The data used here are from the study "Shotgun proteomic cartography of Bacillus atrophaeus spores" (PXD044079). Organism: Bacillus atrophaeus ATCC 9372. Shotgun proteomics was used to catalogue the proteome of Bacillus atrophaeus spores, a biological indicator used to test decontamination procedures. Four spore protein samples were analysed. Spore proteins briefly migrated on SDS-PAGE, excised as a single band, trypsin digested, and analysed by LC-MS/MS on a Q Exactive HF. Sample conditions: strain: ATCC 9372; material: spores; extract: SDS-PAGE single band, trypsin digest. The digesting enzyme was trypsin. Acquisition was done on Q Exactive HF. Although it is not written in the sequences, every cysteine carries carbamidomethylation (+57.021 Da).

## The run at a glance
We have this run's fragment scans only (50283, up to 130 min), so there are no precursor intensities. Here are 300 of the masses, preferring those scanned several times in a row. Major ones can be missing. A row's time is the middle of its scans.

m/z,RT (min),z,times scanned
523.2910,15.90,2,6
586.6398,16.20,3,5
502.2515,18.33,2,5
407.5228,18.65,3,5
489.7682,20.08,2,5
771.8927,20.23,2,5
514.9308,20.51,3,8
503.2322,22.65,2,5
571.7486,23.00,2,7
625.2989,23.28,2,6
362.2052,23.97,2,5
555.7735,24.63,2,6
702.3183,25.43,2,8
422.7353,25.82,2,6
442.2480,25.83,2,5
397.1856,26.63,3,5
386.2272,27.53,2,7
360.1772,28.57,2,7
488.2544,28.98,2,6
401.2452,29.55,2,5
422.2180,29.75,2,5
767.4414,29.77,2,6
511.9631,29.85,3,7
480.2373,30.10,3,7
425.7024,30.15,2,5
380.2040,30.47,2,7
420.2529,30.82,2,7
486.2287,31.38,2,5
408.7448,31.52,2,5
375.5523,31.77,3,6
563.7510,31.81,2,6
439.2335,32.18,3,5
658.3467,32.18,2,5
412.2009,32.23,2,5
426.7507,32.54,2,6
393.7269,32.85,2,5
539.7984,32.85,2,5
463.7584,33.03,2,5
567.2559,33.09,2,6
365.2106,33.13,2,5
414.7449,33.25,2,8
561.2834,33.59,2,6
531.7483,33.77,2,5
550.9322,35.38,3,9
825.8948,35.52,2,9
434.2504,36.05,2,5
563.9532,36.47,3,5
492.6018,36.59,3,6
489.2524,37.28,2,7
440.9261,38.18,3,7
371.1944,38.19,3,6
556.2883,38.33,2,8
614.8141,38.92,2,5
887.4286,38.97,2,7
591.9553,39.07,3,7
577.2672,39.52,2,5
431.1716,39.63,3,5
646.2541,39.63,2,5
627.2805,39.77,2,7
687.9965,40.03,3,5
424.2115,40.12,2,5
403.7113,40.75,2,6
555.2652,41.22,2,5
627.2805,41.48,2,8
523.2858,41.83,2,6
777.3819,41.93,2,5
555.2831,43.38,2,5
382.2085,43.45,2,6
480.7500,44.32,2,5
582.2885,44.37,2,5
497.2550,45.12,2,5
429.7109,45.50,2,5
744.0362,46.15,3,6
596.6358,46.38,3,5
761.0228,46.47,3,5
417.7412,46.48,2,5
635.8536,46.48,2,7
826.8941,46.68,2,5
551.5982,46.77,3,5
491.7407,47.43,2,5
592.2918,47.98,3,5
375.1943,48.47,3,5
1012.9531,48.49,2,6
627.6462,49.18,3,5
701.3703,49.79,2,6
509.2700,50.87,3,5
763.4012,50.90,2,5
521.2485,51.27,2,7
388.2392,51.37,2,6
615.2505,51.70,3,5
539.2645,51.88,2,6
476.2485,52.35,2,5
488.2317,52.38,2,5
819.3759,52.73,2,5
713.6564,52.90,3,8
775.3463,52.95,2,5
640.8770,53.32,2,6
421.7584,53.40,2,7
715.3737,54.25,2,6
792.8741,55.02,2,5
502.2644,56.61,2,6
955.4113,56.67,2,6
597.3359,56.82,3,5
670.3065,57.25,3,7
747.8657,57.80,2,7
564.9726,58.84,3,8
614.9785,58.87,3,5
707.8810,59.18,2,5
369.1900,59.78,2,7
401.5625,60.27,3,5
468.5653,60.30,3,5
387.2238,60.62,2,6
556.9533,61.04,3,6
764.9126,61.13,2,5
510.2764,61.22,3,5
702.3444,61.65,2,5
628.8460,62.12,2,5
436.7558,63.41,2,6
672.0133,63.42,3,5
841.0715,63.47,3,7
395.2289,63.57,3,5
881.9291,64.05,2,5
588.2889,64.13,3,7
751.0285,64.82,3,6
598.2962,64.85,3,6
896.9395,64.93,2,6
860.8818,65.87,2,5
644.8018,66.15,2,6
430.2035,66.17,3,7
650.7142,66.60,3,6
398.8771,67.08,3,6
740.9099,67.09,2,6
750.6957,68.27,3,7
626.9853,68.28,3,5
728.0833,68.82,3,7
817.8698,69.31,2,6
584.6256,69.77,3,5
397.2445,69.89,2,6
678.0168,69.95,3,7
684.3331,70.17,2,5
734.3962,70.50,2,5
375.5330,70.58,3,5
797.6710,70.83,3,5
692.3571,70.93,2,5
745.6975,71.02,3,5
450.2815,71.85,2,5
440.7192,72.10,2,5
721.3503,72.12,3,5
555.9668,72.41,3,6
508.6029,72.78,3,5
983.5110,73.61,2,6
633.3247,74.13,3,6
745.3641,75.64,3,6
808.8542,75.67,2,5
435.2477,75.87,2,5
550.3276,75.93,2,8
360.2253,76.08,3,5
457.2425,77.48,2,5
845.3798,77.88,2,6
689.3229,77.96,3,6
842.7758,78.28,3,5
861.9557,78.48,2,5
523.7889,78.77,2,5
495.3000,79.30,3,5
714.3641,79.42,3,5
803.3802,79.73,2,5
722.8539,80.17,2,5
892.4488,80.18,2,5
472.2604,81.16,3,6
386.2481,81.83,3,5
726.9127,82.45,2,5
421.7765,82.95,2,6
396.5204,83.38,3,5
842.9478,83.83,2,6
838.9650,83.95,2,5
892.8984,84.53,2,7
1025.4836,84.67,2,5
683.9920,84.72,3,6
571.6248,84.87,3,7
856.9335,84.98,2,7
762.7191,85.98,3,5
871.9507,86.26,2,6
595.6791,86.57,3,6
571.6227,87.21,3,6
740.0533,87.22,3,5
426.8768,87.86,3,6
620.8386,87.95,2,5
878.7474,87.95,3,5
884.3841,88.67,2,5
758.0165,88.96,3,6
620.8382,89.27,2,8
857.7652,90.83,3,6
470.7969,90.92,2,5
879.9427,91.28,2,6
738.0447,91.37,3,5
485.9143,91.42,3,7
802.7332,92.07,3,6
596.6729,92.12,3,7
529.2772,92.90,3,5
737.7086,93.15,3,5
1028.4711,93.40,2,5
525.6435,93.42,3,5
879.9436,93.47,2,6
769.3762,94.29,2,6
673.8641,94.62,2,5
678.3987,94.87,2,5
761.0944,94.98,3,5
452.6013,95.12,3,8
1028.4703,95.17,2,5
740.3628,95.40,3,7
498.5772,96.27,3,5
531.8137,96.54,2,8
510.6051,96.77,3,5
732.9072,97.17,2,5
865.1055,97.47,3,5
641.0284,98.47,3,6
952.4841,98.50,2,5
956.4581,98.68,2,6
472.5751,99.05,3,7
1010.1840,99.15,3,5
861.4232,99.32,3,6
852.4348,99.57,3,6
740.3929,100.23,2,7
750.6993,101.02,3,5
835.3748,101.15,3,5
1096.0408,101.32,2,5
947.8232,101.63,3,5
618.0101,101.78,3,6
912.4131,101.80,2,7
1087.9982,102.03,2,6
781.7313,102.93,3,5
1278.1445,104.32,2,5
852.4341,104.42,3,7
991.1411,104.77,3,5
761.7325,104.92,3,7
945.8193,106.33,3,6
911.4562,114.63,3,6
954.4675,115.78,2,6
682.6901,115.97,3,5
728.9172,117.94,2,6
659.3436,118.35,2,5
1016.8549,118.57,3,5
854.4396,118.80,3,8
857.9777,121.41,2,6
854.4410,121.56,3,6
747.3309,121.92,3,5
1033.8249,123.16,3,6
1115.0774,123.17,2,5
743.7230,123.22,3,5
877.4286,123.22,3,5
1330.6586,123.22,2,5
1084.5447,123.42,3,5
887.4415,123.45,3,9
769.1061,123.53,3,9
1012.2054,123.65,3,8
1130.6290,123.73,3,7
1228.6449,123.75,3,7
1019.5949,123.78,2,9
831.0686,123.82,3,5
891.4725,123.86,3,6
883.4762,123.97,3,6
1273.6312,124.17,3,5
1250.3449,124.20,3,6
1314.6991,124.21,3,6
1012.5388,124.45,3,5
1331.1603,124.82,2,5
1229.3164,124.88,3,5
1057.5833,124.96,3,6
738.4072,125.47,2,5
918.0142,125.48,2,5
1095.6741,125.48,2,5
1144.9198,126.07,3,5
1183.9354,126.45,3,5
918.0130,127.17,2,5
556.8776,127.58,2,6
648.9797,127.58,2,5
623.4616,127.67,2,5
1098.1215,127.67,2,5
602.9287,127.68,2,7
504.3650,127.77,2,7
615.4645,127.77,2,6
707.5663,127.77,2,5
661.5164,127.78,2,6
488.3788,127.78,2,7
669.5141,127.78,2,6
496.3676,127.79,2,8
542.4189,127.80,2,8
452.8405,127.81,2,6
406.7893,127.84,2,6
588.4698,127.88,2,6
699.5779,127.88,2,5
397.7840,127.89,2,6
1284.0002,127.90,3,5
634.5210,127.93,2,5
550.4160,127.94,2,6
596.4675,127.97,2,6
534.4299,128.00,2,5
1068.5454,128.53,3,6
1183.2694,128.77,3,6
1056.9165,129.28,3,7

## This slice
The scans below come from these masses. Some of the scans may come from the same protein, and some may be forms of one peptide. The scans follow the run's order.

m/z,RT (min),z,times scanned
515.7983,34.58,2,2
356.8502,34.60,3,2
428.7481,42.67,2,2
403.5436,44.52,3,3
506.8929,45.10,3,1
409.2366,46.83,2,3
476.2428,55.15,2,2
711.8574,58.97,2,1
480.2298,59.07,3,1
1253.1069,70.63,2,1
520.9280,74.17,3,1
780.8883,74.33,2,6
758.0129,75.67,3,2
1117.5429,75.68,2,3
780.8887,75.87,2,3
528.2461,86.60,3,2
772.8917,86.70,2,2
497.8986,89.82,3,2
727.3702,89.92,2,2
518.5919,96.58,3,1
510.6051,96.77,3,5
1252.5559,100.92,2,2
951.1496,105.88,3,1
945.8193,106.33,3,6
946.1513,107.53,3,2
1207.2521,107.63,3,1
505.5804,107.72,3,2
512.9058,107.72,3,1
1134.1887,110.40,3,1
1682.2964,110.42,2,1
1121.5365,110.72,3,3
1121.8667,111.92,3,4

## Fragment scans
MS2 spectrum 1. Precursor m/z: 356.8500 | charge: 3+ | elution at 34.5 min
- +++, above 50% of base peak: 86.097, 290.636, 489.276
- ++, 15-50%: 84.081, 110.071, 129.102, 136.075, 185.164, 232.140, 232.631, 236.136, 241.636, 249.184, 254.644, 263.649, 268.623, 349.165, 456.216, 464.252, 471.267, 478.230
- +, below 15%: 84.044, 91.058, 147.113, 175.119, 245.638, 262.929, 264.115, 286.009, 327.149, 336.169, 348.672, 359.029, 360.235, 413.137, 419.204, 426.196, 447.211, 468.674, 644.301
Sequence: ITLVDEKGR with a calcium ion in place of two protons (+37.947 Da); the site is not settled (90%)
Labelled peaks:
84.044 imm E-H2O
84.081 imm K-NH3
86.097 imm L/I
175.119 y1
232.140 y2
236.136 y4-H2O²⁺
360.235 y3
419.204 b7²⁺
471.267 y4-H2O
478.230 y8²⁺
489.276 y4

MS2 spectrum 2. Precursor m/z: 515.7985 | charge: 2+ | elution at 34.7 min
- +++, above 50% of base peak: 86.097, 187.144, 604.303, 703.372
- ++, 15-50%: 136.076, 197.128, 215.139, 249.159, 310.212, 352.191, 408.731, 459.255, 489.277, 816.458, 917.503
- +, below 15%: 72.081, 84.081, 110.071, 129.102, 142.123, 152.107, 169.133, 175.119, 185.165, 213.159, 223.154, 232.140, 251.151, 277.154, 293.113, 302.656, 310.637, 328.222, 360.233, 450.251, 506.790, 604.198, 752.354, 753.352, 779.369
Compared with scan 1, the neutral mass is about 37.95 Da lighter. Shared peaks include that scan's y1, y2, y3 and y4. Shifted by that mass, divided by the ion's charge: that scan's y8²⁺ to 459.255.
Sequence: ITLVDEKGR (99%)
Labelled peaks:
72.081 imm V
84.081 imm K-NH3
86.097 imm L/I
175.119 y1
185.165 internal-LV-CO
187.144 a2
197.128 b2-H2O
213.159 internal-LV
215.139 b2
232.140 y2
302.656 y5²⁺
310.212 b3-H2O
328.222 b3
352.191 y6²⁺
360.233 y3
408.731 y7²⁺
450.251 y8-H2O²⁺
459.255 y8²⁺
489.277 y4
506.790 precursor-H2O²⁺
604.303 y5
703.372 y6
816.458 y7
917.503 y8

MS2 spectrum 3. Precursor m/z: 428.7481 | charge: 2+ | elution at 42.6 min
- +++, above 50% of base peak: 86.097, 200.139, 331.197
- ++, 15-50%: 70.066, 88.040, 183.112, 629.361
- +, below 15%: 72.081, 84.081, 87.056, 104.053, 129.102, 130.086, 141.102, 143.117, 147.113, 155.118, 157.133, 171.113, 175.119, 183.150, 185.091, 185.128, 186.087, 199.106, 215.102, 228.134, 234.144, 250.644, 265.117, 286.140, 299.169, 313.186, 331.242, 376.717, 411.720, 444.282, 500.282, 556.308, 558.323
Sequence: NIANLPSK (99%)
Labelled peaks:
70.066 imm P
84.081 imm K-NH3
86.097 imm L/I
87.056 a1
129.102 y1-H2O
130.086 y1-NH3
147.113 y1
157.133 internal-IA-CO
185.091 internal-PS
185.128 internal-IA
186.087 internal-AN
200.139 a2
228.134 b2
234.144 y2
299.169 b3
313.186 y3-H2O
331.197 y3
444.282 y4
558.323 y5
629.361 y6

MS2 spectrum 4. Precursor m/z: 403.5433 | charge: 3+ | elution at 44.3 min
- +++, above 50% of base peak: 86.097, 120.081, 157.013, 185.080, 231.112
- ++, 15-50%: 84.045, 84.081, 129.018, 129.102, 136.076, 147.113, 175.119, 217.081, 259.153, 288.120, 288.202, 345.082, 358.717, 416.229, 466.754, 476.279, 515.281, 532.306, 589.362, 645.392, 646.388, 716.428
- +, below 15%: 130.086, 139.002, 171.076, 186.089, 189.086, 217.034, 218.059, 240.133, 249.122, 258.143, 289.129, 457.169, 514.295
Sequence: EFTDALQKEK (99%)
Labelled peaks:
84.045 imm E-H2O
84.081 imm K-NH3
86.097 imm L/I
120.081 imm F
129.102 y1-H2O
130.086 y1-NH3
147.113 y1
249.122 a2
258.143 y2-H2O
288.120 internal-TDA
358.717 y6²⁺
416.229 y7²⁺
466.754 y8²⁺
514.295 y4-H2O
515.281 y4-NH3
532.306 y4
645.392 y5
716.428 y6

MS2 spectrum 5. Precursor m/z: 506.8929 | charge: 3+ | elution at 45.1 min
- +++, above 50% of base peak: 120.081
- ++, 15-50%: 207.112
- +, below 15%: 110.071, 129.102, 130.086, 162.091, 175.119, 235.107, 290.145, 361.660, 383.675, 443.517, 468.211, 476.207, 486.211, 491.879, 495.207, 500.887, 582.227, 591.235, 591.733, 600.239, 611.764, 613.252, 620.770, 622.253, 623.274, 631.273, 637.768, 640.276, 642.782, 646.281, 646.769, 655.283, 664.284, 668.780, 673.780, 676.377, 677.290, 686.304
Sequence: no confident match

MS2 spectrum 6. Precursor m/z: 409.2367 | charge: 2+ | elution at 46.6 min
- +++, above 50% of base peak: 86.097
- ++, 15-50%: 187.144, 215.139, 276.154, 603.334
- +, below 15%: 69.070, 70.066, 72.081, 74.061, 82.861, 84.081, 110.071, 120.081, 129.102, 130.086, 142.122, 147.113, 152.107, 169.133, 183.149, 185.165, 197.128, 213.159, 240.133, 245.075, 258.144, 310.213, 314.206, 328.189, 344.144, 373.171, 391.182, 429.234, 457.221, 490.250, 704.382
Compared with scan 2, the neutral mass is about 213.12 Da lighter. Shared peaks include scan 2's b2. Shifted by that mass: scan 2's y3 to 147.113 (y1 here), y4 to 276.154 (y2 here), y5 to 391.182 (y3 here), y6 to 490.250 (y4 here), y7 to 603.334 (y5 here).
Sequence: ITLVDEK (99%)
Labelled peaks:
72.081 imm V
74.061 imm T
84.081 imm K-NH3
86.097 imm L/I
129.102 y1-H2O
130.086 y1-NH3
147.113 y1
185.165 internal-LV-CO
187.144 a2
197.128 b2-H2O
213.159 internal-LV
215.139 b2
245.075 internal-DE
258.144 y2-H2O
276.154 y2
310.213 b3-H2O
314.206 internal-TLV
328.189 internal-LVD
344.144 internal-VDE
373.171 y3-H2O
391.182 y3
429.234 internal-TLVD
490.250 y4
603.334 y5
704.382 y6

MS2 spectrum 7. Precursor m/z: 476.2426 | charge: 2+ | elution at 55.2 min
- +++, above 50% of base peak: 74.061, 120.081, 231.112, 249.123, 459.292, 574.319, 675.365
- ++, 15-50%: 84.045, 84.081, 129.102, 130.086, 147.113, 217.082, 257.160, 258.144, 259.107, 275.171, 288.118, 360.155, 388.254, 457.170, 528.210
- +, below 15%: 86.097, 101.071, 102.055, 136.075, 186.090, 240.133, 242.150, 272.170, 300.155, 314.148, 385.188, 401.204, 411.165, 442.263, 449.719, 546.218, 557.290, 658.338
Relative to scan 4, the neutral mass is about 257.14 Da lighter. Shared peaks include that scan's y1. Shifted by that mass: that scan's y4 to 275.171 (y2 here), y5 to 388.254 (y3 here), y6 to 459.292 (y4 here).
Sequence: EFTDALQK (99%)
Labelled peaks:
74.061 imm T
84.045 imm E-H2O
84.081 imm K-NH3
86.097 imm L/I
101.071 imm Q
102.055 a1
120.081 imm F
129.102 y1-H2O
130.086 y1-NH3
147.113 y1
217.082 internal-TD
242.150 internal-LQ
249.123 a2
257.160 y2-H2O
258.144 y2-NH3
259.107 b2-H2O
275.171 y2
288.118 internal-TDA
300.155 internal-DAL
360.155 b3-H2O
388.254 y3
401.204 internal-TDAL
442.263 y4-NH3
459.292 y4
546.218 b5-H2O
557.290 y5-NH3
574.319 y5
658.338 y6-NH3
675.365 y6

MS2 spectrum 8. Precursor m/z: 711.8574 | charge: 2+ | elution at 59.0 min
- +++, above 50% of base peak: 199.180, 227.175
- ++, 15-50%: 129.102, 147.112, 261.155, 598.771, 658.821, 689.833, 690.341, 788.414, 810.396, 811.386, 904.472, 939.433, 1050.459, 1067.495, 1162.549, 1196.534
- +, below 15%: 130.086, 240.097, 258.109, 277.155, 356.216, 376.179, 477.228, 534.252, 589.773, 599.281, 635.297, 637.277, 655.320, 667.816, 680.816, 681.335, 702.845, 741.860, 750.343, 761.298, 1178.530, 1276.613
Sequence: LLEQEPITTDGGK, carrying a sodium ion in place of a proton (+21.982 Da) at an undetermined site (90%)
Labelled peaks:
129.102 y1-H2O
130.086 y1-NH3
147.112 y1
199.180 a2
227.175 b2
240.097 internal-EQ-H2O
258.109 internal-EQ
261.155 y3
356.216 b3
376.179 y4
477.228 y5
534.252 y10²⁺
589.773 y11-H2O²⁺
598.771 y11²⁺
635.297 b5
655.320 y12²⁺
702.845 precursor-H2O²⁺
788.414 y8
939.433 y9
1050.459 y10-NH3
1067.495 y10
1162.549 b10
1178.530 y11-H2O
1196.534 y11
1276.613 b12

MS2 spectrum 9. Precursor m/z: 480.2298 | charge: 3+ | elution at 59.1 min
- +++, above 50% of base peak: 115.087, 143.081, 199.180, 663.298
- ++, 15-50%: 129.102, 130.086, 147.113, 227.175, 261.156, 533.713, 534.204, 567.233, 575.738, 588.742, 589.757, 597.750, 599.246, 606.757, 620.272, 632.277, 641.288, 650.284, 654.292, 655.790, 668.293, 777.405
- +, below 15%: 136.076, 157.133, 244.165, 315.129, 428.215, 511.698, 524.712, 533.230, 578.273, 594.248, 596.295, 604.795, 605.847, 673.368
Sequence: LLEQEPITTDGGK with a calcium ion in place of two protons (+37.947 Da) (unlocalised) (40%)
Labelled peaks:
129.102 y1-H2O
130.086 y1-NH3
147.113 y1
199.180 a2
227.175 b2
261.156 y3
533.230 y10-H2O²⁺
578.273 y6
597.750 y11-H2O²⁺
606.757 y11²⁺
654.292 y12-H2O²⁺
663.298 y12²⁺

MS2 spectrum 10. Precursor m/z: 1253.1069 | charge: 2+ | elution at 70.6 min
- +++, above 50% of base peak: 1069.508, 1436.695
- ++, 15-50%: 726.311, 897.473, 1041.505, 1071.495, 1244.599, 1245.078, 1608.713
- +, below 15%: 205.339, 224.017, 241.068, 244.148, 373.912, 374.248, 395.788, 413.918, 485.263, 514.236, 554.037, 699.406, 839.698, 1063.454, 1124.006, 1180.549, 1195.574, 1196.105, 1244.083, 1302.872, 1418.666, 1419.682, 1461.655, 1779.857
Sequence: DRQNPDMLVPPETDHGTVENLK (60%)
Labelled peaks:
485.263 y4-H2O
514.236 b4
726.311 b6
897.473 y8
1041.505 a9
1069.508 b9
1195.574 y21²⁺
1244.083 precursor-H2O²⁺
1244.599 precursor-NH3²⁺
1418.666 y13-H2O
1419.682 y13-NH3
1436.695 y13
1608.713 b14
1779.857 y16

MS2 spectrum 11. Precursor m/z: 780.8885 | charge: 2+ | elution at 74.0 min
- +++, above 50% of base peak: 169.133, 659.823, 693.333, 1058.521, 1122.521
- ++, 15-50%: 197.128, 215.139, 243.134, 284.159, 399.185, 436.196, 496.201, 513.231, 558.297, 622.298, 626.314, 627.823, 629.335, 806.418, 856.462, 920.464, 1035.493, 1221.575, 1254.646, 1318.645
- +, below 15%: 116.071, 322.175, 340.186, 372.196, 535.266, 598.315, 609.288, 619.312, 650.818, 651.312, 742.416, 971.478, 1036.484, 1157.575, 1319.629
Sequence: ELPVSDNIASVNM[+15.9949]R (99%)
Labelled peaks:
169.133 internal-PV-CO
197.128 internal-PV
215.139 a2
243.134 b2
284.159 internal-PVS
322.175 b3-H2O
340.186 b3
372.196 y3-CH4SO
399.185 internal-PVSD
436.196 y3
513.231 internal-PVSDN
535.266 y4
558.297 y5-CH4SO
622.298 y5
626.314 internal-PVSDNI
627.823 y12-CH4SO²⁺
629.335 y6-CH4SO
650.818 y12-H2O²⁺
651.312 y12-NH3²⁺
659.823 y12²⁺
693.333 y6
742.416 y7-CH4SO
806.418 y7
856.462 y8-CH4SO
920.464 y8
1035.493 y9
1058.521 y10-CH4SO
1122.521 y10
1254.646 y12-CH4SO
1318.645 y12

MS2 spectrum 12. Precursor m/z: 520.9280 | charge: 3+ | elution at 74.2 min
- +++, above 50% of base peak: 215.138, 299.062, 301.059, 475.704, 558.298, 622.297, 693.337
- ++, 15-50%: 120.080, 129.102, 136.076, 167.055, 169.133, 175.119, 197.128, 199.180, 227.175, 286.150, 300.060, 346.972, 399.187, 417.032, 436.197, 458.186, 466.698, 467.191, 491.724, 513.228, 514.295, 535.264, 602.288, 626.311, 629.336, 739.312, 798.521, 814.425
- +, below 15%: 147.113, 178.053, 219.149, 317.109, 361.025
The same neutral mass as scan 11, at another charge and at about the same time. Recurring here: that scan's y3, y4, y5 and y6.
Sequence: ELPVSDNIASVNM[+15.9949]R (90%)
Labelled peaks:
175.119 y1
215.138 a2
317.109 internal-SDN
399.187 internal-PVSD
436.197 y3
513.228 internal-PVSDN
535.264 y4
558.298 y5-CH4SO
602.288 y11-H2O²⁺
622.297 y5
626.311 internal-PVSDNI
629.336 y6-CH4SO
693.337 y6

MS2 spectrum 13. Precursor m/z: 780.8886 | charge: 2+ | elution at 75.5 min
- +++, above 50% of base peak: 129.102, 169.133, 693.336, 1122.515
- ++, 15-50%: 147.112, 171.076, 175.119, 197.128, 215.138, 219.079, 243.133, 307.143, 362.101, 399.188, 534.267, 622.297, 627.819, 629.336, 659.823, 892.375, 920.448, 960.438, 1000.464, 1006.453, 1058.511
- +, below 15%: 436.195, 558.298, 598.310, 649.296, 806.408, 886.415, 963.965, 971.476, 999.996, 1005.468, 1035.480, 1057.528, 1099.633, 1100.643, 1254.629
The same precursor as scan 11. Shared peaks include scan 11's y3, y5, y6, y7, y8, y9, y10 and y12²⁺.
Sequence: ELPVSDNIASVNM[+15.9949]R (99%)
Labelled peaks:
175.119 y1
215.138 a2
243.133 b2
399.188 internal-PVSD
436.195 y3
558.298 y5-CH4SO
622.297 y5
627.819 y12-CH4SO²⁺
629.336 y6-CH4SO
659.823 y12²⁺
693.336 y6
806.408 y7
920.448 y8
1035.480 y9
1058.511 y10-CH4SO
1122.515 y10

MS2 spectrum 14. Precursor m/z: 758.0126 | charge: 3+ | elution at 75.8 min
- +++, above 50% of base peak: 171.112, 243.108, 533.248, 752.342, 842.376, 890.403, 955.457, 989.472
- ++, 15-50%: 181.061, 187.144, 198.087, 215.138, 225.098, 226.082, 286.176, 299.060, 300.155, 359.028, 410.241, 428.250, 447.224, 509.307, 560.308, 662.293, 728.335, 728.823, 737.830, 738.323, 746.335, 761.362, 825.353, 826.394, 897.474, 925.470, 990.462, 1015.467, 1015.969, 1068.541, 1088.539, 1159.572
Sequence: QNPDMLVPPETDHGTVENLK, carrying a calcium ion in place of two protons (+37.947 Da) at an undetermined site (40%)
Labelled peaks:
225.098 b2-H2O
226.082 b2-NH3
243.108 b2
728.823 y13-H2O²⁺
737.830 y13²⁺
752.342 precursor-NH3³⁺
897.474 y8
1015.467 y18²⁺
1015.969 y18²⁺+i

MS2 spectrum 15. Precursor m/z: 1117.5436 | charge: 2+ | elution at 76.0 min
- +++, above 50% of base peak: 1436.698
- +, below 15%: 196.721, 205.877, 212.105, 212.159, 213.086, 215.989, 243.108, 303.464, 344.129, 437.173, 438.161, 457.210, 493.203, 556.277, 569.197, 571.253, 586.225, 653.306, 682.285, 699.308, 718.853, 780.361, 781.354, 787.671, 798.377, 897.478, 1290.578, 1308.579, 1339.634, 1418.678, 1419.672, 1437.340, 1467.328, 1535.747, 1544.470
Sequence: QNPDMLVPPETDHGTVENLK (90%)
Labelled peaks:
213.086 internal-PD
243.108 b2
437.173 b4-H2O
438.161 b4-NH3
457.210 internal-PDML
556.277 internal-PDMLV
569.197 b5-NH3
586.225 b5
682.285 b6-NH3
699.308 b6
718.853 y13²⁺
780.361 b7-H2O
781.354 b7-NH3
798.377 b7
897.478 y8
1339.634 y12
1418.678 y13-H2O
1419.672 y13-NH3
1436.698 y13
1535.747 y14

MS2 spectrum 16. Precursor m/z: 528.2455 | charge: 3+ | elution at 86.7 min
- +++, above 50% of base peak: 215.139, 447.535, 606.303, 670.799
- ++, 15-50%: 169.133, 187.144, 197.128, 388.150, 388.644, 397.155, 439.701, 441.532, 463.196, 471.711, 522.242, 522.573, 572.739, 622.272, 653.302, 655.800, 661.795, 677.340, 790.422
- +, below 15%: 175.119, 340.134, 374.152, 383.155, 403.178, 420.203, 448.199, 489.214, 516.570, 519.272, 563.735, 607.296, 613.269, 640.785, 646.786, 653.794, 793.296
Sequence: ELPVSDNIASVNMR + a calcium ion in place of two protons (+37.947 Da) (site open) (90%)
Labelled peaks:
169.133 internal-PV-CO
175.119 y1
197.128 internal-PV
215.139 a2
403.178 y3-NH3
420.203 y3
447.535 y12³⁺
519.272 y4
522.242 precursor-H2O³⁺
522.573 precursor-NH3³⁺
563.735 y10-H2O²⁺
572.739 y10²⁺
606.303 y5
613.269 y11-H2O²⁺
622.272 y11²⁺
661.795 y12-H2O²⁺
670.799 y12²⁺
677.340 y6
790.422 y7
793.296 b7

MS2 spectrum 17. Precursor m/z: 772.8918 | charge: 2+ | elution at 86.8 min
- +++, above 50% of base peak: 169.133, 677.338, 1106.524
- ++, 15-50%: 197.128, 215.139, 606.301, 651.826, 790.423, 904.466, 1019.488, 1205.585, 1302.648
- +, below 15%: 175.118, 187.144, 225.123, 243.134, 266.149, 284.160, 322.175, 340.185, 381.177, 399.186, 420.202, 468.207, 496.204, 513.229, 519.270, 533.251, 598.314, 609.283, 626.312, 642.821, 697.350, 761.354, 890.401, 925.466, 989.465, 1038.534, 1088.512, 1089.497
Relative to scan 12, the neutral mass is about 15.99 Da lighter. Recurring here: that scan's y1. Moved by the same mass: scan 12's y3 to 420.202, y4 to 519.270, y5 to 606.301, y6 to 677.338.
Sequence: ELPVSDNIASVNMR (99%)
Labelled peaks:
169.133 internal-PV-CO
175.118 y1
197.128 internal-PV
215.139 a2
225.123 b2-H2O
243.134 b2
266.149 internal-PVS-H2O
284.160 internal-PVS
322.175 b3-H2O
340.185 b3
399.186 internal-PVSD
420.202 y3
513.229 internal-PVSDN
519.270 y4
606.301 y5
626.312 internal-PVSDNI
642.821 y12-H2O²⁺
651.826 y12²⁺
677.338 y6
790.423 y7
904.466 y8
1019.488 y9
1088.512 y10-H2O
1089.497 y10-NH3
1106.524 y10
1205.585 y11
1302.648 y12
Likely co-fragmented peptide: TIASALVEVEPGGM[+15.9949]R [z=2] - y5 533.251, y7 761.354, y8 890.401, y9 989.465

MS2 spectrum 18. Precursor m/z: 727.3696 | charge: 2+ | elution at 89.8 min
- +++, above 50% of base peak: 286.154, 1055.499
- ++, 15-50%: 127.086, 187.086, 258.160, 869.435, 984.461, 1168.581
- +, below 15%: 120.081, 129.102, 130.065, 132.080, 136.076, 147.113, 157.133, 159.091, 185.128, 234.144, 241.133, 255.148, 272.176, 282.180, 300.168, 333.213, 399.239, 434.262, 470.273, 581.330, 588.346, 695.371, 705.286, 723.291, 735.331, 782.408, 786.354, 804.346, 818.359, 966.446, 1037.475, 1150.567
Sequence: VWIADSSNFTVSK (99%)
Labelled peaks:
120.081 imm F
129.102 y1-H2O
147.113 y1
157.133 internal-IA-CO
159.091 imm W
185.128 internal-IA
234.144 y2
258.160 a2
272.176 internal-WI-CO
286.154 b2
300.168 internal-WI
333.213 y3
399.239 b3
434.262 y4
470.273 b4
581.330 y5
695.371 y6
782.408 y7
869.435 y8
966.446 y9-H2O
984.461 y9
1055.499 y10
1150.567 y11-H2O
1168.581 y11

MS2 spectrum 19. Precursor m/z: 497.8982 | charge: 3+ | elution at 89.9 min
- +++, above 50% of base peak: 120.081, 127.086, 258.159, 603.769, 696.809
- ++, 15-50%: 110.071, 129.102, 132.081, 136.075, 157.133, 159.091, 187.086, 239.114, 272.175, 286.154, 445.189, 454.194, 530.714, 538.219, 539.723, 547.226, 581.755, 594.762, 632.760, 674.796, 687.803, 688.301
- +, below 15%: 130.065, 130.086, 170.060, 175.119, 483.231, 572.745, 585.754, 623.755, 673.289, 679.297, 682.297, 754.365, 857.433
Sequence: VWIADSSNFTVSK + a calcium ion in place of two protons (+37.947 Da) (site open) (40%)
Labelled peaks:
120.081 imm F
129.102 y1-H2O
130.086 y1-NH3
159.091 imm W
258.159 a2
286.154 b2
538.219 y10-H2O²⁺
547.226 y10²⁺
594.762 y11-H2O²⁺
603.769 y11²⁺
687.803 y12-H2O²⁺
688.301 y12-NH3²⁺
696.809 y12²⁺

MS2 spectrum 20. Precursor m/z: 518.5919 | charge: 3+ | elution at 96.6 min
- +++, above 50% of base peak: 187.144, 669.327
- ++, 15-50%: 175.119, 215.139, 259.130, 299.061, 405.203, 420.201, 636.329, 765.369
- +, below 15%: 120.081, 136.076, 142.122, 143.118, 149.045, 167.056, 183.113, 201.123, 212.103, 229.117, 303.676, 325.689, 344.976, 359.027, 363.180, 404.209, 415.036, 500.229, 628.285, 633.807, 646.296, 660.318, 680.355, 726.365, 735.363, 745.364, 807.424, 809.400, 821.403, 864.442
Sequence: TIASALVEVEPGGMR with an aluminium ion in place of three protons (+23.958 Da); the site is not settled (90%)
Labelled peaks:
175.119 y1
187.144 a2
201.123 internal-VE-CO
212.103 internal-PGG
215.139 b2
229.117 internal-VE
259.130 y5²⁺
363.180 y3
420.201 y4
500.229 y5-NH3
628.285 y6-H2O
646.296 y6
745.364 y7
809.400 b8

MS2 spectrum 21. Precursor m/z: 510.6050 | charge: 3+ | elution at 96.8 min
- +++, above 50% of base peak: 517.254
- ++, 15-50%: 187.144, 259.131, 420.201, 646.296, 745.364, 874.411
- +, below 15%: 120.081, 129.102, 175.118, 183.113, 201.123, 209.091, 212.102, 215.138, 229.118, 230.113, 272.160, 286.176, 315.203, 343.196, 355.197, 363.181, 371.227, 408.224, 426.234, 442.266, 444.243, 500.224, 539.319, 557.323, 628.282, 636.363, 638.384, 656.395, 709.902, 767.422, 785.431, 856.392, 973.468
Compared with scan 20, this peptide measures about 23.96 Da lighter. Shared peaks include scan 20's b2, y1, y3, y4, y5²⁺, y6 and y7. Moved by the same mass: that scan's b8 to 785.431.
Sequence: TIASALVEVEPGGMR (99%)
Labelled peaks:
175.118 y1
187.144 a2
201.123 internal-VE-CO
212.102 internal-PGG
215.138 b2
229.118 internal-VE
230.113 internal-ASA
259.131 y5²⁺
272.160 internal-IAS
286.176 b3
343.196 internal-IASA
355.197 b4-H2O
363.181 y3
371.227 internal-SALV
420.201 y4
426.234 b5-H2O
444.243 b5
500.224 y5-NH3
517.254 y5
539.319 b6-H2O
557.323 b6
628.282 y6-H2O
638.384 b7-H2O
646.296 y6
656.395 b7
745.364 y7
767.422 b8-H2O
785.431 b8
856.392 y8-H2O
874.411 y8
973.468 y9

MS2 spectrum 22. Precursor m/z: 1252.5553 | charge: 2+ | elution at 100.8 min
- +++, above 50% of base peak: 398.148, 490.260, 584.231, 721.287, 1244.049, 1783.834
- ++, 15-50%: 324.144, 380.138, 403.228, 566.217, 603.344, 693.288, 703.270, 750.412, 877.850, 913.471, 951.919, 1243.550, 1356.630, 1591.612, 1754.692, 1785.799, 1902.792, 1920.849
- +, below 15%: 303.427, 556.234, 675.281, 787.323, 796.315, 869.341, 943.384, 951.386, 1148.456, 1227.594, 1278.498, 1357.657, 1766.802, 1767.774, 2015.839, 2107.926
Sequence: EMHWHPNTDEWQYFISGQAK (99%)
Labelled peaks:
324.144 internal-HW
380.138 b3-H2O
398.148 b3
403.228 y4
490.260 y5
556.234 a4
566.217 b4-H2O
584.231 b4
603.344 y6
693.288 a5
703.270 b5-H2O
721.287 b5
750.412 y7
787.323 b12-H2O²⁺
796.315 b12²⁺
869.341 b13-NH3²⁺
877.850 b13²⁺
913.471 y8
951.386 b14²⁺
1148.456 b9
1227.594 y10
1243.550 precursor-H2O²⁺
1244.049 precursor-NH3²⁺
1591.612 b12
1754.692 b13
1766.802 y15-NH3
1783.834 y15

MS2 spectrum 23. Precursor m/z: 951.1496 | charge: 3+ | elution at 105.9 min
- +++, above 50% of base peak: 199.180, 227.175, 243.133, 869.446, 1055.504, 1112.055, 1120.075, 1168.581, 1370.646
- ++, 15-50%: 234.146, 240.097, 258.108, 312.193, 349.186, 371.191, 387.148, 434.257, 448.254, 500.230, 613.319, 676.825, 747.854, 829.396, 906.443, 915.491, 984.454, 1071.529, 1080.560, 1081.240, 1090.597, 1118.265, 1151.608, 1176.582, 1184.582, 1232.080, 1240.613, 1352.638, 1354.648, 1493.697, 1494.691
Sequence: LLEQEPITTDGGKVW[+15.9949]IADSSNFTVSK (35%)
Labelled peaks:
199.180 a2
227.175 b2
234.146 y2
240.097 internal-EQ-H2O
243.133 internal-LE
258.108 internal-EQ
312.193 internal-PIT
371.191 internal-LEQ
387.148 internal-EQE
434.257 y4
500.230 internal-LEQE
613.319 b5
676.825 y12-H2O²⁺
869.446 y8
984.454 y9
1055.504 y10
1071.529 y20²⁺
1120.075 y21²⁺
1168.581 y11
1184.582 y22²⁺
1352.638 y12-H2O
1370.646 y12

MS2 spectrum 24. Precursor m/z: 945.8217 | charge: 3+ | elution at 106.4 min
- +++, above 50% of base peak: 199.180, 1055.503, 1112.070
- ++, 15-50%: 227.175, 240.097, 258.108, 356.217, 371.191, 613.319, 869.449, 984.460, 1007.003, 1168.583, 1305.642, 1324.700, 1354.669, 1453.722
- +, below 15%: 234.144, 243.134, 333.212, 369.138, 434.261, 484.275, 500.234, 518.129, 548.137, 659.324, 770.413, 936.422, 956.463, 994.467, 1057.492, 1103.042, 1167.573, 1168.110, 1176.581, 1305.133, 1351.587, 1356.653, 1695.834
Relative to scan 18, the neutral mass is about 1381.72 Da heavier. Recurring here: that scan's y2, y3, y4, y8, y9, y10 and y11.
Sequence: LLEQEPITTDGGKVWIADSSNFTVSK (99%)
Labelled peaks:
199.180 a2
227.175 b2
234.144 y2
240.097 internal-EQ-H2O
243.134 internal-LE
258.108 internal-EQ
333.212 y3
356.217 b3
371.191 internal-LEQ
434.261 y4
484.275 b4
500.234 internal-LEQE
613.319 b5
869.449 y8
956.463 y18²⁺
984.460 y9
1007.003 y19²⁺
1055.503 y10
1103.042 y21-H2O²⁺
1112.070 y21²⁺
1167.573 y22-H2O²⁺
1168.583 y11
1176.581 y22²⁺
1305.133 y24²⁺
1305.642 y24²⁺+i
1354.669 y12
1453.722 y13

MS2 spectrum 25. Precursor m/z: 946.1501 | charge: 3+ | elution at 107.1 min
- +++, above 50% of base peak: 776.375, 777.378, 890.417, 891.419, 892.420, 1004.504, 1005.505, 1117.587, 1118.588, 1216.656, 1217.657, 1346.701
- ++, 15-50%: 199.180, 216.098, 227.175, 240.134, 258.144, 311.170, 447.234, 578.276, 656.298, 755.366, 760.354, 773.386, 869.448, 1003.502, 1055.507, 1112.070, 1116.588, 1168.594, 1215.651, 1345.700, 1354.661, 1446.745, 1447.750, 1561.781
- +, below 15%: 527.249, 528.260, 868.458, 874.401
Sequence: LLEQEPITTDGGKVWIADSSNFTVSK picked at isotope +1 (55%); LLEQ[+0.9840]EPITTDGGKVWIADSSNFTVSK (5%)
The extra dalton could be deamidation or an isotope peak.
Labelled peaks (top candidate):
199.180 a2
227.175 b2
528.260 y10²⁺
869.448 y8
1055.507 y10
1112.070 y21²⁺
1168.594 y11
1354.661 y12

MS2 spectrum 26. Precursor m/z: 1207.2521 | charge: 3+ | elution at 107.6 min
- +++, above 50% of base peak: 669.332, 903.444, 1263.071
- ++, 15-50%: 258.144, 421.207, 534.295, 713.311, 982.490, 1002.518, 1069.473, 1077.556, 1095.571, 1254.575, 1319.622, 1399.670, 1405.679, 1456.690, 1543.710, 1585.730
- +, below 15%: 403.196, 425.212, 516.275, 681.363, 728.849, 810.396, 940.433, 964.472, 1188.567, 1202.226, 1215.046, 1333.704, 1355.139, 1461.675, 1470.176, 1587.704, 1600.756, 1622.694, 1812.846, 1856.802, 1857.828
Sequence: EKYIFETALPGSLENDQVEGPNGEVPHPFSYR (99%)
Labelled peaks:
258.144 b2
403.196 b3-H2O
421.207 b3
425.212 y3
516.275 b4-H2O
534.295 b4
669.332 y5
681.363 b5
728.849 y13²⁺
810.396 b6
903.444 y7
964.472 b8-H2O
982.490 b8
1002.518 y8
1077.556 b9-H2O
1095.571 b9
1188.567 y10
1254.575 y23-NH3²⁺
1263.071 y23²⁺
1319.622 y24²⁺
1355.139 y25²⁺
1399.670 y12
1405.679 y26²⁺
1456.690 y13
1461.675 y27-NH3²⁺
1470.176 y27²⁺
1543.710 y28²⁺
1585.730 y14
1812.846 y16

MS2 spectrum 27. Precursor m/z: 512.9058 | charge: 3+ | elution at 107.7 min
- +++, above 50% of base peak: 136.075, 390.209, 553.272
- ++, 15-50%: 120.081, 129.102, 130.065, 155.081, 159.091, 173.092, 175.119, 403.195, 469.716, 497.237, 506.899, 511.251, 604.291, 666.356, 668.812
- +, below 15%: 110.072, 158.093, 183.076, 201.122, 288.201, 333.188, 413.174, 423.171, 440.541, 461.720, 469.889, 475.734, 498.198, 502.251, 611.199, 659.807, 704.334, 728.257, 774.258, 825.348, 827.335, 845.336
Sequence: not identified

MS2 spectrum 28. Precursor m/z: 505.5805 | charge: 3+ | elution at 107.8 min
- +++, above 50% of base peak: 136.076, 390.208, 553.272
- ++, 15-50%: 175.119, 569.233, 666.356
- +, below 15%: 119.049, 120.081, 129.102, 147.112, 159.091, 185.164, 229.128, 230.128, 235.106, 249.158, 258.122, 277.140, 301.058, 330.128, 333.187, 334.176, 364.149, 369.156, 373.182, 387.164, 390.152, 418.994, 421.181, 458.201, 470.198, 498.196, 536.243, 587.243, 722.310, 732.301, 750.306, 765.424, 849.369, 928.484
Sequence: EAEWAYVIYGSAR (99%)
Labelled peaks:
136.076 imm Y
159.091 imm W
175.119 y1
229.128 y2-NH3
230.128 internal-WA-CO
235.106 internal-AY
258.122 internal-WA
277.140 y5²⁺
330.128 b3
333.187 y3
334.176 internal-AYV
369.156 internal-AEW-H2O
373.182 y4-NH3
387.164 internal-AEW
390.208 y4
458.201 internal-AEWA
498.196 b4-H2O
536.243 y5-NH3
553.272 y5
569.233 b5-H2O
587.243 b5
666.356 y6
722.310 a6
732.301 b6-H2O
750.306 b6
765.424 y7
849.369 b7
928.484 y8

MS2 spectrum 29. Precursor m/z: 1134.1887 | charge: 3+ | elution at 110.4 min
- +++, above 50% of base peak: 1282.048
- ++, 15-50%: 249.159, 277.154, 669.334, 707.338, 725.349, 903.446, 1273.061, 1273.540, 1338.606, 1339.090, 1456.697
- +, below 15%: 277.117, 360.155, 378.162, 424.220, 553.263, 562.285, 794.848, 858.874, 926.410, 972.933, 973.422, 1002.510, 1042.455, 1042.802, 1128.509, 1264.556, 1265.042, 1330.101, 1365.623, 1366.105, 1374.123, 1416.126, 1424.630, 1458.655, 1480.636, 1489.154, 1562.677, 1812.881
Sequence: YIFETALPGSLENDQVEGPNGEVPHPFSYR plus a potassium ion in place of a proton (+37.956 Da), site not determined (40%)
Labelled peaks:
249.159 a2
277.117 internal-FE
277.154 b2
360.155 internal-FET-H2O
378.162 internal-FET
424.220 b3
553.263 b4
669.334 y5
707.338 b6-H2O
725.349 b6
903.446 y7
1002.510 y8
1128.509 precursor-NH3³⁺
1273.061 y23-H2O²⁺
1273.540 y23-NH3²⁺
1282.048 y23²⁺
1330.101 y24-NH3²⁺
1338.606 y24²⁺
1365.623 y25-NH3²⁺
1374.123 y25²⁺
1416.126 y26-NH3²⁺
1424.630 y26²⁺
1456.697 y13
1480.636 y27-NH3²⁺
1489.154 y27²⁺
1812.881 y16

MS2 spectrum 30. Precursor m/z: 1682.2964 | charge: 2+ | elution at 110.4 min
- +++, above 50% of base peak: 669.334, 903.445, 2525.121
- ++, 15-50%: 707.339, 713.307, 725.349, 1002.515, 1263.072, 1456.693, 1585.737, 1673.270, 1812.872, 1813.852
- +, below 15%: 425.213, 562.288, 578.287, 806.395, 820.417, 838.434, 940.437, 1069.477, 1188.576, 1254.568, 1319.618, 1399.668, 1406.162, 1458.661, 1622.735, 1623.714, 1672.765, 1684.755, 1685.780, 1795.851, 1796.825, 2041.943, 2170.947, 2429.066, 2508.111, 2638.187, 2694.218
Sequence: YIFETALPGSLENDQVEGPNGEVPHPFSYR picked at isotope +1 (85%)
Labelled peaks:
425.213 y3
669.334 y5
707.339 b6-H2O
725.349 b6
806.395 y6
820.417 b7-H2O
838.434 b7
903.445 y7
1002.515 y8
1188.576 y10
1254.568 y23-NH3²⁺
1263.072 y23²⁺
1319.618 y24²⁺
1399.668 y12
1456.693 y13
1585.737 y14
1673.270 precursor-NH3²⁺
1795.851 y16-NH3
1812.872 y16
2041.943 y18
2170.947 y19
2508.111 y23-NH3

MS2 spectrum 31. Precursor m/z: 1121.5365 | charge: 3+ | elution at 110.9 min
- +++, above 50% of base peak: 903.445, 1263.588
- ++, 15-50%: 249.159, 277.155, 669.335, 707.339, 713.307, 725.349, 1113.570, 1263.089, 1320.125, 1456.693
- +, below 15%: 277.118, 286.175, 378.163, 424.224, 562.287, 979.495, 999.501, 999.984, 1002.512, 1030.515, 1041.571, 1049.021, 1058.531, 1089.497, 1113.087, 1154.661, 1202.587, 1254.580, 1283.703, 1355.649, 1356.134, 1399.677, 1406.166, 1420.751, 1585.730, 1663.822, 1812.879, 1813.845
Against scan 26, this peptide measures about 257.15 Da lighter. The peaks in common include scan 26's y5, y7, y8, y12, y13, y14, y16 and y23²⁺. Shifted by that mass: that scan's b4 to 277.155 (b2 here), b5 to 424.224 (b3 here), b8 to 725.349 (b6 here).
Sequence: YIFETALPGSLENDQVEGPNGEVPHPFSYR (90%)
Labelled peaks:
249.159 a2
277.118 internal-FE
277.155 b2
286.175 internal-TAL
378.163 internal-FET
424.224 b3
669.335 y5
707.339 b6-H2O
725.349 b6
903.445 y7
1002.512 y8
1254.580 y23-NH3²⁺
1263.089 y23²⁺
1263.588 y23²⁺+i
1399.677 y12
1456.693 y13
1585.730 y14
1812.879 y16

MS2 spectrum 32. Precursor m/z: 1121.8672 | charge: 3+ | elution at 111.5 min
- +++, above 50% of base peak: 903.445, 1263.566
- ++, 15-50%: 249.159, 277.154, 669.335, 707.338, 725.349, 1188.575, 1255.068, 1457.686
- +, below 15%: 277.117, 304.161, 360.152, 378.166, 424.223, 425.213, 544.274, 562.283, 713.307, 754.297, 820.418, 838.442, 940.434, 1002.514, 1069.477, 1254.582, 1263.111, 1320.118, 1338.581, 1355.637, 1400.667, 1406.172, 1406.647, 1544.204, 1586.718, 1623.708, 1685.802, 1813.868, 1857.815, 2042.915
Relative to scan 31, the neutral mass is about 0.99 Da heavier. Shared peaks include that scan's b2, b3, b6, y5, y7 and y8. Moved by the same mass, divided by the ion's charge: that scan's y12 to 1400.667, y13 to 1457.686, y14 to 1586.718, y23²⁺ to 1263.566.
Sequence: YIFETALPGSLENDQVEGPN[+0.9840]GEVPHPFSYR (99%)
Labelled peaks:
249.159 a2
277.117 internal-FE
277.154 b2
360.152 internal-FET-H2O
378.166 internal-FET
424.223 b3
425.213 y3
669.335 y5
707.338 b6-H2O
725.349 b6
820.418 b7-H2O
838.442 b7
903.445 y7
1002.514 y8
1188.575 y10
1254.582 y23-H2O²⁺
1255.068 y23-NH3²⁺
1263.566 y23²⁺
1320.118 y24²⁺
1355.637 y25²⁺
1400.667 y12
1406.172 y26²⁺
1457.686 y13
1544.204 y28²⁺
1586.718 y14
1685.802 y15
2042.915 y18

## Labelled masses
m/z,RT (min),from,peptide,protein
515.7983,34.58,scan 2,ITLVDEKGR,Oxalate decarboxylase (A0ABN3ZFJ5)
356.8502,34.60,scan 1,"ITLVDEKGR, carrying a calcium ion in place of two protons (+37.947 Da) at an undetermined site",Oxalate decarboxylase (A0ABN3ZFJ5)
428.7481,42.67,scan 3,NIANLPSK,Oxalate decarboxylase (A0ABN3ZFJ5)
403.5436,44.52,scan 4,EFTDALQKEK,Oxalate decarboxylase (A0ABN3ZFJ5)
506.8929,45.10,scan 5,unknown,-
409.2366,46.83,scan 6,ITLVDEK,Oxalate decarboxylase (A0ABN3ZFJ5)
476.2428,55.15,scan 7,EFTDALQK,Oxalate decarboxylase (A0ABN3ZFJ5)
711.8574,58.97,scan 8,LLEQEPITTDGGK + a sodium ion in place of a proton (+21.982 Da) (site open),Oxalate decarboxylase (A0ABN3ZFJ5)
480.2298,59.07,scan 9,"LLEQEPITTDGGK, carrying a calcium ion in place of two protons (+37.947 Da) at an undetermined site (only a guess)","Oxalate decarboxylase (A0ABN3ZFJ5), if the peptide is right"
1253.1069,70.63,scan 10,DRQNPDMLVPPETDHGTVENLK (uncertain),"Oxalate decarboxylase (A0ABN3ZFJ5), if the peptide is right"
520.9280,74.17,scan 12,ELPVSDNIASVNM[+15.9949]R,Oxalate decarboxylase (A0ABN3ZFJ5)
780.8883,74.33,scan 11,ELPVSDNIASVNM[+15.9949]R,Oxalate decarboxylase (A0ABN3ZFJ5)
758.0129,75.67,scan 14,"QNPDMLVPPETDHGTVENLK plus a calcium ion in place of two protons (+37.947 Da), site not determined (only a guess)","Oxalate decarboxylase (A0ABN3ZFJ5), if the peptide is right"
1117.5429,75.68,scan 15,QNPDMLVPPETDHGTVENLK,Oxalate decarboxylase (A0ABN3ZFJ5)
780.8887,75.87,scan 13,ELPVSDNIASVNM[+15.9949]R,Oxalate decarboxylase (A0ABN3ZFJ5)
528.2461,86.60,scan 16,"ELPVSDNIASVNMR, carrying a calcium ion in place of two protons (+37.947 Da) at an undetermined site",Oxalate decarboxylase (A0ABN3ZFJ5)
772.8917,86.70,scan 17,ELPVSDNIASVNMR,Oxalate decarboxylase (A0ABN3ZFJ5)
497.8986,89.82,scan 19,VWIADSSNFTVSK with a calcium ion in place of two protons (+37.947 Da); the site is not settled (only a guess),"Oxalate decarboxylase (A0ABN3ZFJ5), if the peptide is right"
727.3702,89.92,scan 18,VWIADSSNFTVSK,Oxalate decarboxylase (A0ABN3ZFJ5)
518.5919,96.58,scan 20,"TIASALVEVEPGGMR, carrying an aluminium ion in place of three protons (+23.958 Da) at an undetermined site",Oxalate decarboxylase (A0ABN3ZFJ5)
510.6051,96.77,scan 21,TIASALVEVEPGGMR,Oxalate decarboxylase (A0ABN3ZFJ5)
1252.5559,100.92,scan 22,EMHWHPNTDEWQYFISGQAK,Oxalate decarboxylase (A0ABN3ZFJ5)
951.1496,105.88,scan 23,LLEQEPITTDGGKVW[+15.9949]IADSSNFTVSK (only a guess),"Oxalate decarboxylase (A0ABN3ZFJ5), if the peptide is right"
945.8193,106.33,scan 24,LLEQEPITTDGGKVWIADSSNFTVSK,Oxalate decarboxylase (A0ABN3ZFJ5)
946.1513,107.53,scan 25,LLEQEPITTDGGKVWIADSSNFTVSK picked at isotope +1 (uncertain),"Oxalate decarboxylase (A0ABN3ZFJ5), if the peptide is right"
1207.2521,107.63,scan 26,EKYIFETALPGSLENDQVEGPNGEVPHPFSYR,Oxalate decarboxylase (A0ABN3ZFJ5)
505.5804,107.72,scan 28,EAEWAYVIYGSAR,Oxalate decarboxylase (A0ABN3ZFJ5)
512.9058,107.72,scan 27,unknown,-
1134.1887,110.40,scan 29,"YIFETALPGSLENDQVEGPNGEVPHPFSYR, carrying a potassium ion in place of a proton (+37.956 Da) at an undetermined site (only a guess)","Oxalate decarboxylase (A0ABN3ZFJ5), if the peptide is right"
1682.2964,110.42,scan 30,YIFETALPGSLENDQVEGPNGEVPHPFSYR picked at isotope +1,Oxalate decarboxylase (A0ABN3ZFJ5)
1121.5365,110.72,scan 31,YIFETALPGSLENDQVEGPNGEVPHPFSYR,Oxalate decarboxylase (A0ABN3ZFJ5)
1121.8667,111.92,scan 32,YIFETALPGSLENDQVEGPN[+0.9840]GEVPHPFSYR,Oxalate decarboxylase (A0ABN3ZFJ5)

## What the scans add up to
- Scans 1, 2, 3, 4, 6, 7, 8, 11, 12, 13, 15, 16, 17, 18, 20, 21, 22, 24, 26, 28, 30, 31 and 32: 15 peptides of Oxalate decarboxylase (BATR1942_14555, A0ABN3ZFJ5). These scans cover residues 30-49, 72-85, 99-120, 190-290 and 366-375 of its 385 residues. Scans 9, 10, 14, 19, 23, 25 and 29 may belong here too.